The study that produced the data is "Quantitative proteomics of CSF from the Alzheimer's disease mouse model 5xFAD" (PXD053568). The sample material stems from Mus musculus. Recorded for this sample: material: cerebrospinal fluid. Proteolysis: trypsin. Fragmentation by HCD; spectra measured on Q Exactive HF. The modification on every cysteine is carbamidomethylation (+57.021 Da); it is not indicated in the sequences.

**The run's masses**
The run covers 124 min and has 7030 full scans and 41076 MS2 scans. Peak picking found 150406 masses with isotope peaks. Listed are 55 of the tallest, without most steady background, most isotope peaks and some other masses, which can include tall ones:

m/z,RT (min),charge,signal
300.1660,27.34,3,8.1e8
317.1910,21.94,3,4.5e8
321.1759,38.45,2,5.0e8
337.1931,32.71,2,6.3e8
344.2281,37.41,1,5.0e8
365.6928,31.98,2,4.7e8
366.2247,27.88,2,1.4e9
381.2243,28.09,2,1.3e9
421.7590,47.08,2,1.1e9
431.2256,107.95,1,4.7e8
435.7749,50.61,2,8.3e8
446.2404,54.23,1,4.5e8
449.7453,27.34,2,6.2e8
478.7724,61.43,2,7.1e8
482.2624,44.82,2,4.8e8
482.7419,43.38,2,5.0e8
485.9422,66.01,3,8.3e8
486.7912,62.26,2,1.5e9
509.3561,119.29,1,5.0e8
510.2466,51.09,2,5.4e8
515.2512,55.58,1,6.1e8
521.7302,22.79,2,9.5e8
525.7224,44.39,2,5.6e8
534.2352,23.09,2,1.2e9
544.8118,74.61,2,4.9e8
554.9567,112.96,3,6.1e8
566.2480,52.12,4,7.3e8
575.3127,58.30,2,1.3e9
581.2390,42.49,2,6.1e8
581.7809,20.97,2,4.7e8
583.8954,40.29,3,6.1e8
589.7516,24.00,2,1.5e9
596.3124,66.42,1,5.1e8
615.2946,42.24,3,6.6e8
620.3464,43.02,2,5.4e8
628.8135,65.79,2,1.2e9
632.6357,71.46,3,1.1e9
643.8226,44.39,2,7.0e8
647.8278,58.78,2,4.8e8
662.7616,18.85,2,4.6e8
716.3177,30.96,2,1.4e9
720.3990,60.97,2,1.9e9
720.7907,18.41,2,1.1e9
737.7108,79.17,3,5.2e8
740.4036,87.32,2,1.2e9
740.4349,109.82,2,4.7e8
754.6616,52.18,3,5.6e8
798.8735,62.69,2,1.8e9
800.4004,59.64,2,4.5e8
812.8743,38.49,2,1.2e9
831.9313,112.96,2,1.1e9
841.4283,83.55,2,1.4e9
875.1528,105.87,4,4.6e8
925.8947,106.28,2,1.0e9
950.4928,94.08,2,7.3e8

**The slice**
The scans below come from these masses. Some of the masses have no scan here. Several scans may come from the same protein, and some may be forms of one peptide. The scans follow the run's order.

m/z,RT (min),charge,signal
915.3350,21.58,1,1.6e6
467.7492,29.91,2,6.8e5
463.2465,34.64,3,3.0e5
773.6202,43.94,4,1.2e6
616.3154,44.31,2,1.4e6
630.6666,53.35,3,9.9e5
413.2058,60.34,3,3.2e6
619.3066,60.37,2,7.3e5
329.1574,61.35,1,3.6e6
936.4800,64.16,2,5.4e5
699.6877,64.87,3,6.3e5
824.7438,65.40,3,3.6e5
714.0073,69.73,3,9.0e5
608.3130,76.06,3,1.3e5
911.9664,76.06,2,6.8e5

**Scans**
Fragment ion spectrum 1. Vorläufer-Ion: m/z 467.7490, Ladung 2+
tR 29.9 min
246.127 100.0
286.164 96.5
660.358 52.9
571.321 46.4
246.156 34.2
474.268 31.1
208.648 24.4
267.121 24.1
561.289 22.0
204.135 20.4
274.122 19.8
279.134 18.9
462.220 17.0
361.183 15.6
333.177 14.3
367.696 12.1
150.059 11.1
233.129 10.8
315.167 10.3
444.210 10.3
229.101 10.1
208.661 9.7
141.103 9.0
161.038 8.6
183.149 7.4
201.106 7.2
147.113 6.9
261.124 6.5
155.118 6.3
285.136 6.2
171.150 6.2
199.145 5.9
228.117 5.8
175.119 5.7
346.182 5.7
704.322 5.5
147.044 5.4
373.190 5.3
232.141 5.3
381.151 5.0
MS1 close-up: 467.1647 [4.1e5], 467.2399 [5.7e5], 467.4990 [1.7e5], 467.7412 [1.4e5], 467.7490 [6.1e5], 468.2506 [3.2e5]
Peak identities: y1 at 175.119, y2 at 232.141, a2 at 246.127, b2 at 274.122, b3 at 373.190, y5 at 561.289, y6 at 660.358
Putative peptide: CIVDLTGR isolated at M+1 (strong)
From: Protein HEG homolog 1 (Heg1, E9Q7X6)

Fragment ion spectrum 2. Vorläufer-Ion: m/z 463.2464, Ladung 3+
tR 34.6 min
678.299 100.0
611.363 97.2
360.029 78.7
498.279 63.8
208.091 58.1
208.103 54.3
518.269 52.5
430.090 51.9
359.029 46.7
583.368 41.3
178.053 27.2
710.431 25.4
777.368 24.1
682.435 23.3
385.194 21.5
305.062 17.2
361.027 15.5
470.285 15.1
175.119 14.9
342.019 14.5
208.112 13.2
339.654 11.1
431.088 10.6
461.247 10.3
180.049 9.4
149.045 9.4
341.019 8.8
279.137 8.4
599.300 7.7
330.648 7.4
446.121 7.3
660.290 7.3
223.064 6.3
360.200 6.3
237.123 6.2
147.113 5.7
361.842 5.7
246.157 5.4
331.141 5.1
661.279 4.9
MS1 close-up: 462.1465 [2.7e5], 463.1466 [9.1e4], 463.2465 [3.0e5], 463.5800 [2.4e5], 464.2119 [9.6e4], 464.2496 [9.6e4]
Peak identities: y1 at 175.119, y2 at 246.157, y6-H2O²⁺ at 330.648, y6-NH3²⁺ at 331.141, y6²⁺ at 339.654, y3 at 360.200, b4 at 385.194, y4 at 461.247, a5 at 470.285, b5 at 498.279, y5 at 518.269, a6 at 583.368, b6 at 611.363, y6-H2O at 660.290, y6-NH3 at 661.279, y6 at 678.299, a7 at 682.435, b7 at 710.431, y7 at 777.368
Putative peptide: RGNGLLVCGTNAR (very strong)
From: Semaphorin-7A (Sema7a, Q9QUR8)

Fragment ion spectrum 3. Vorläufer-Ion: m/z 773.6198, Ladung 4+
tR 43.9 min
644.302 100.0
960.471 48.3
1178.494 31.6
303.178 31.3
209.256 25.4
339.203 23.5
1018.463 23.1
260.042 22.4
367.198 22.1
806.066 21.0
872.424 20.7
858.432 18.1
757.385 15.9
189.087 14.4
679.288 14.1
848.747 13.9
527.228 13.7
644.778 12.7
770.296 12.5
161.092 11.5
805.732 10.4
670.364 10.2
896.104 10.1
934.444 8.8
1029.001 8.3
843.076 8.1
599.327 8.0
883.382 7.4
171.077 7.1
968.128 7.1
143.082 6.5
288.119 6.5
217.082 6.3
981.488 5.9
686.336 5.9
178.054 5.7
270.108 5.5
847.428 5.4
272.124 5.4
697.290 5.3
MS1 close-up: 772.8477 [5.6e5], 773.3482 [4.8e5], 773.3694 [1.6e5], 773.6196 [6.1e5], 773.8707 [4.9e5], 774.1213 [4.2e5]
Peak identities: a2 at 161.092, b2-H2O at 171.077, b2 at 189.087, internal-TDA-H2O at 270.108, b3-H2O at 272.124, internal-TDA at 288.119, y5 at 599.327, y6 at 670.364, y21³⁺ at 686.336, y25³⁺ at 805.732, y25³⁺ iso1 at 806.066, y18²⁺ at 847.428, y26³⁺ at 848.747, y27³⁺ at 872.424, y28³⁺ at 896.104, y29³⁺ at 934.444, y20²⁺ at 960.471, y30³⁺ at 968.128, y9 at 981.488, y21²⁺ at 1029.001
Putative peptide: TSTDAAESSALHPEAGGAGGLTQSSHAAQQPR isolated at M+1 (strong)
From: Protein HEG homolog 1 (Heg1, E9Q7X6)

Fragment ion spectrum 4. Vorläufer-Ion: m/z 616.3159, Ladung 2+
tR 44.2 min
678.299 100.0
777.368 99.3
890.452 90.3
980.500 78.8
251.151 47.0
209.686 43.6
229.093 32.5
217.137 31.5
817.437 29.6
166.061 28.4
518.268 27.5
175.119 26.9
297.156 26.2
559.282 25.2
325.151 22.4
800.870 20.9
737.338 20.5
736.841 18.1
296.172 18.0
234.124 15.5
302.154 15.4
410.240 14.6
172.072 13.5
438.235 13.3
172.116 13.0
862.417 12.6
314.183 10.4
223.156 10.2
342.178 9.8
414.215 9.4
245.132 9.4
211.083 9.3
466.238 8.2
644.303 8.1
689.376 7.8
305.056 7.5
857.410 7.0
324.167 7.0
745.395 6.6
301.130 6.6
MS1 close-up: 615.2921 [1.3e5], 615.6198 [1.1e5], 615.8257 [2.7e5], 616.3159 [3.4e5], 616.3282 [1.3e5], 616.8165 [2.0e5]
Against scan 2, the neutral mass is about 156.10 Da lighter. Recurring here: scan 2's y1, y5, y6 and y7. Moved by the same mass: scan 2's b4 to 229.093 (b3 here), b5 to 342.178 (b4 here).
Peak identities: b2 at 172.072, y1 at 175.119, b3-H2O at 211.083, b3 at 229.093, a4 at 314.183, b4-H2O at 324.167, b4-NH3 at 325.151, b4 at 342.178, b5-NH3 at 438.235, y5 at 518.268, y6 at 678.299, y7 at 777.368, y8 at 890.452
Putative peptide: GNGLLVCGTNAR (very strong)
From: Semaphorin-7A (Sema7a, Q9QUR8)

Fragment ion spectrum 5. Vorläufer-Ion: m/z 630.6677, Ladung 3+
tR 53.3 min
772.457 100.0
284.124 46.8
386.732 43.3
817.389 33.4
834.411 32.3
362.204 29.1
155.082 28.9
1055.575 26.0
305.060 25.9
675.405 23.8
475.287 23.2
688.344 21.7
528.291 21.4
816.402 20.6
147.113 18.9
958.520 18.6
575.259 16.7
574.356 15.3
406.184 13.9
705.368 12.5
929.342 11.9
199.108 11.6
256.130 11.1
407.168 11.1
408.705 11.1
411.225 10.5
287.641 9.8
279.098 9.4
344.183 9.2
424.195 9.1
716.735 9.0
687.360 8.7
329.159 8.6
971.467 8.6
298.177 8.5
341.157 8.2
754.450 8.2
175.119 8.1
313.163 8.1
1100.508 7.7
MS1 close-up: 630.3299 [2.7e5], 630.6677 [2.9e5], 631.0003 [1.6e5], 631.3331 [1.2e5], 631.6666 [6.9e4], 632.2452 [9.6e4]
Peak identities: y1 at 147.113, internal-PG at 155.082, internal-PT at 199.108, internal-EPG at 284.124, b6-H2O²⁺ at 287.641, internal-PTV at 298.177, b7-H2O²⁺ at 344.183, y3 at 362.204, y7²⁺ at 386.732, b4-H2O at 406.184, b4-NH3 at 407.168, b8-H2O²⁺ at 408.705, internal-PALE at 411.225, b4 at 424.195, y4 at 475.287, y10²⁺ at 528.291, y5 at 574.356, b6-NH3 at 575.259, y6 at 675.405, b7-H2O at 687.360, b7-NH3 at 688.344, b7 at 705.368, y7-H2O at 754.450, y7 at 772.457, b8-H2O at 816.402, b8-NH3 at 817.389, b8 at 834.411, y9 at 958.520, b10-NH3 at 971.467, y10 at 1055.575, b11-NH3 at 1100.508
Putative peptide: QASHPALEPGEPTVLSQK isolated at M+1 (very strong)
From: Protein HEG homolog 1 (Heg1, E9Q7X6)

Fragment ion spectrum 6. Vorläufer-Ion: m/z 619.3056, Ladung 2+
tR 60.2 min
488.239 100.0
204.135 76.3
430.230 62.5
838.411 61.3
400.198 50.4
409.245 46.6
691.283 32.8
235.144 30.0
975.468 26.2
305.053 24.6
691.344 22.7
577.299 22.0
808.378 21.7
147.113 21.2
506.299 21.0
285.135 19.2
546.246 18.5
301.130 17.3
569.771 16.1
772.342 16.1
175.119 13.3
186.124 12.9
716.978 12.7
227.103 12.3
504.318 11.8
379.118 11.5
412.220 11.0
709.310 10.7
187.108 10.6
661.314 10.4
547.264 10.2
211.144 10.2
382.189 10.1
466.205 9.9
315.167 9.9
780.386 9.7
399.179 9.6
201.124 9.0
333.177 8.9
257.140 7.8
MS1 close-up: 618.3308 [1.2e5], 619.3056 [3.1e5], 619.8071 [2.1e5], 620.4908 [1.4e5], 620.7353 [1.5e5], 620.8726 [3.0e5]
Peak identities: y1 at 147.113, y2-H2O at 186.124, y2-NH3 at 187.108, y2 at 204.135, internal-PE at 227.103, a2 at 235.144, internal-HF-CO at 257.140, internal-HF at 285.135, internal-YH at 301.130, y3-H2O at 315.167, y3 at 333.177, b3-H2O at 382.189, internal-HFN at 399.179, b3 at 400.198, y4-H2O at 412.220, y4 at 430.230, y8²⁺ at 488.239, b9²⁺ at 546.246, b4 at 547.264, y9²⁺ at 569.771, y5 at 577.299, b5 at 661.314, y6 at 691.344, a6 at 780.386, b6 at 808.378, y7 at 838.411, y8 at 975.468
Putative peptide: VYHFNFPEGK (very strong)
From: Semaphorin-7A (Sema7a, Q9QUR8)

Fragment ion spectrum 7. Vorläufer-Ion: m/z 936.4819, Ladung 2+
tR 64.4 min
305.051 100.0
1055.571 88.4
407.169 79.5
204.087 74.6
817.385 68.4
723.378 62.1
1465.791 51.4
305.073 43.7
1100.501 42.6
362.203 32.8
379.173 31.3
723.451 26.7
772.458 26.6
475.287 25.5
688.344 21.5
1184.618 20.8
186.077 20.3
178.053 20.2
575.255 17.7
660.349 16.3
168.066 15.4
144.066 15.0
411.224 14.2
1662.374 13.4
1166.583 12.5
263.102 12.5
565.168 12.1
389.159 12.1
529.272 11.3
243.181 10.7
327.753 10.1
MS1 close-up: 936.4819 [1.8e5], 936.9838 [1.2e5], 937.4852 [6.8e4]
Peak identities: y3 at 362.203, a4 at 379.173, b4-H2O at 389.159, b4 at 407.169, internal-PALE at 411.224, y4 at 475.287, b6 at 575.255, a7 at 660.349, b7 at 688.344, y7 at 772.458, b8 at 817.385, y10 at 1055.571, b11 at 1100.501, y11 at 1184.618, y14 at 1465.791
Putative peptide: (-17.03)-QASHPALEPGEPTVLSQK (strong)
From: Protein HEG homolog 1 (Heg1, E9Q7X6)

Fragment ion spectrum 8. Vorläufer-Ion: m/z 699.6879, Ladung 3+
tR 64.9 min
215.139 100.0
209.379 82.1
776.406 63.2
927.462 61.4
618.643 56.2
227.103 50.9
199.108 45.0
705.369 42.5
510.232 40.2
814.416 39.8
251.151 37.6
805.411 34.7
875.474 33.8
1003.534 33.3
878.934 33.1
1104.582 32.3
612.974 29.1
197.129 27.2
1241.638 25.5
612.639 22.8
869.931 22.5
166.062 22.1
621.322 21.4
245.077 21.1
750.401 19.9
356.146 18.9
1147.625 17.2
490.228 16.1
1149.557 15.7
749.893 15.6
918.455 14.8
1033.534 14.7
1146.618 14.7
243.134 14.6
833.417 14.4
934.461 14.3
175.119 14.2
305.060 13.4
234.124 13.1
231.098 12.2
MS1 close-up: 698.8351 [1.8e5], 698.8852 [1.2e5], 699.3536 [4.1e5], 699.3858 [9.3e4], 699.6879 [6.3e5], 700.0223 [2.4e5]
Peak identities: y1 at 175.119, internal-PE-CO at 199.108, a2 at 215.139, internal-PE at 227.103, b2 at 243.134, internal-PEE at 356.146, y17³⁺ at 618.643, y11²⁺ at 621.322, y6 at 705.369, y14²⁺ at 749.893, y14²⁺ iso1 at 750.401, y7 at 776.406, y15-H2O²⁺ at 805.411, y15²⁺ at 814.416, y16-H2O²⁺ at 869.931, y8 at 875.474, y16²⁺ at 878.934, y17-H2O²⁺ at 918.455, y17²⁺ at 927.462, y9 at 1003.534, y10 at 1104.582, y11 at 1241.638
Putative peptide: ELPEEGTVHTQVAGTWVSR isolated at M+1 (very strong)
From: Protein HEG homolog 1 (Heg1, E9Q7X6)

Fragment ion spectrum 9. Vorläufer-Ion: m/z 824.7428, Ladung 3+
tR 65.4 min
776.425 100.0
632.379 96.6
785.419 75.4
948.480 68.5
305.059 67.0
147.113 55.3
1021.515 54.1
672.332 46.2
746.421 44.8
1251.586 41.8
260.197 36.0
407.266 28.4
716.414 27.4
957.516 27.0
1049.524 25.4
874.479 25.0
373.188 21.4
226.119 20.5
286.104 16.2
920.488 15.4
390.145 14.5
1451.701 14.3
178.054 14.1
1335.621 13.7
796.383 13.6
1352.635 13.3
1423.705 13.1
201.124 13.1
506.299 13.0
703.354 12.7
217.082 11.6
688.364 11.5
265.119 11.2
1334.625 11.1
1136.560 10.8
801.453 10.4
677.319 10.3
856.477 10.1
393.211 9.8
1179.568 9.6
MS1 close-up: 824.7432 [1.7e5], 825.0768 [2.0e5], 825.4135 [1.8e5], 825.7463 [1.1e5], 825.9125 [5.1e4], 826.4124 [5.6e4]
Peak identities: y1 at 147.113, internal-TV at 201.124, internal-ES at 217.082, internal-PQ at 226.119, y2 at 260.197, internal-YT at 265.119, internal-PQF at 373.188, internal-M(+15.99)QN at 390.145, b7²⁺ at 393.211, y3 at 407.266, y5 at 632.379, b6 at 672.332, y6 at 746.421, b7 at 785.419, y7 at 874.479, a8 at 920.488, b8 at 948.480, y8-CH4SO at 957.516, y8 at 1021.515, b9 at 1049.524, b10 at 1136.560, b11 at 1251.586, b12-H2O at 1334.625, b12-H2O iso1 at 1335.621, b12 at 1352.635, a13 at 1423.705, b13 at 1451.701
Putative peptide: IRGESELYTSDTVM(+15.99)QNPQFIK (very strong)
From: Semaphorin-7A (Sema7a, Q9QUR8)

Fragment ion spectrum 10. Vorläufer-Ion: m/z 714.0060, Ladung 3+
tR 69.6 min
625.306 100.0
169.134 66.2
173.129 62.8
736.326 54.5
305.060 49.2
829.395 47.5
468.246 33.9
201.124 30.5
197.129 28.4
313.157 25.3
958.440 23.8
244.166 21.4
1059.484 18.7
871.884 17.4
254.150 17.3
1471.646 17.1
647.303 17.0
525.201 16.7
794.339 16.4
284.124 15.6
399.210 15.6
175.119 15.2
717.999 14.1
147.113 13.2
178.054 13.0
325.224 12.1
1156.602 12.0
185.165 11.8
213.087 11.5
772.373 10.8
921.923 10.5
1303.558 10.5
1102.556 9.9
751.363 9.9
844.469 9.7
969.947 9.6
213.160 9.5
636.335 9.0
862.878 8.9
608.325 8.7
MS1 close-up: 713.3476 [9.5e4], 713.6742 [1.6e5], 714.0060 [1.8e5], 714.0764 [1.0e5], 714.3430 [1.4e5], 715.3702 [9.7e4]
Peak identities: internal-PV-CO at 169.134, a2 at 173.129, y1 at 175.119, internal-PV at 197.129, b2 at 201.124, internal-DP at 213.087, internal-PVG at 254.150, internal-DPA at 284.124, y5²⁺ at 313.157, y3 at 399.210, internal-PVGVD at 468.246, y5 at 625.306, y13²⁺ at 736.326, y6 at 772.373, y7 at 829.395, y16-H2O²⁺ at 862.878, y16²⁺ at 871.884, y8 at 958.440, y18²⁺ at 969.947, y9 at 1059.484, y11 at 1303.558, y13 at 1471.646
Putative peptide: SLPVGVDPADETEGFPEHSR isolated at M+1 (very strong)
From: Protein HEG homolog 1 (Heg1, E9Q7X6)

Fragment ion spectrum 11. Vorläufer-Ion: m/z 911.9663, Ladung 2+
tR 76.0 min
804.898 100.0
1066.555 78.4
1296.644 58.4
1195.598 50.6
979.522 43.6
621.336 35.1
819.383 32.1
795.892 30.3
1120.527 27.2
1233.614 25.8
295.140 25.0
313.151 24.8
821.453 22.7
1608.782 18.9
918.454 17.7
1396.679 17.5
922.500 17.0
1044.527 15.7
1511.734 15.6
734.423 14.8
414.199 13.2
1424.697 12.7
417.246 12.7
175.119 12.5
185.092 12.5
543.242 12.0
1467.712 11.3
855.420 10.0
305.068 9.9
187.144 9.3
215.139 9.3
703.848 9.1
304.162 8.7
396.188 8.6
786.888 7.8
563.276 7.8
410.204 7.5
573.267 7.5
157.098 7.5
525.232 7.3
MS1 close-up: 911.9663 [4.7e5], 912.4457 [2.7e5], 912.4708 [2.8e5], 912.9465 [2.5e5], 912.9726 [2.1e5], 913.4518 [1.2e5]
Peak identities: internal-PS-CO at 157.098, y1 at 175.119, internal-PS at 185.092, a2 at 187.144, b2 at 215.139, internal-PSQ-H2O at 295.140, y2 at 304.162, internal-PSQ at 313.151, internal-TPSQ at 414.199, y3 at 417.246, internal-PSQTE at 543.242, y5 at 621.336, y13-H2O²⁺ at 703.848, y6 at 734.423, y15-H2O²⁺ at 795.892, y15²⁺ at 804.898, y7 at 821.453, y16²⁺ at 855.420, y8 at 922.500, y9 at 979.522, y10 at 1066.555, y11 at 1195.598, y12 at 1296.644, y13 at 1424.697, y14 at 1511.734, y15 at 1608.782
Putative peptide: ITPSQTESGTSLGFLER (very strong)
From: Protein HEG homolog 1 (Heg1, E9Q7X6)

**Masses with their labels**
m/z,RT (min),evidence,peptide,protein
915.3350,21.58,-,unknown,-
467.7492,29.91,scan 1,CIVDLTGR isolated at M+1,Heg1
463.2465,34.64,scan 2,RGNGLLVCGTNAR,Sema7a
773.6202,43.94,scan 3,TSTDAAESSALHPEAGGAGGLTQSSHAAQQPR isolated at M+1,Heg1
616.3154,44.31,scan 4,GNGLLVCGTNAR,Sema7a
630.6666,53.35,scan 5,QASHPALEPGEPTVLSQK isolated at M+1,Heg1
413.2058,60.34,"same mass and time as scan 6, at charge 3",VYHFNFPEGK,Sema7a
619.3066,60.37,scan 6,VYHFNFPEGK,Sema7a
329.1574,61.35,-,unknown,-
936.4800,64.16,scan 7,(-17.03)-QASHPALEPGEPTVLSQK,Heg1
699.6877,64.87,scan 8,ELPEEGTVHTQVAGTWVSR isolated at M+1,Heg1
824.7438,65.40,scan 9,IRGESELYTSDTVM(+15.99)QNPQFIK,Sema7a
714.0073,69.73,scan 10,SLPVGVDPADETEGFPEHSR isolated at M+1,Heg1
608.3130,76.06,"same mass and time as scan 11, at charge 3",ITPSQTESGTSLGFLER,Heg1
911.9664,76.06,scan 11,ITPSQTESGTSLGFLER,Heg1

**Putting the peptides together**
- Scans 1, 3, 5, 7, 8, 10 and 11: 6 peptides of Protein HEG homolog 1 (Heg1, E9Q7X6). These scans cover residues 196-212, 215-251, 319-338, 439-470 and 956-963 of its 1337 residues.
- Scans 2, 4, 6 and 9: 4 peptides of Semaphorin-7A (Sema7a, Q9QUR8). These scans cover residues 92-101, 133-145 and 204-224 of its 664 residues.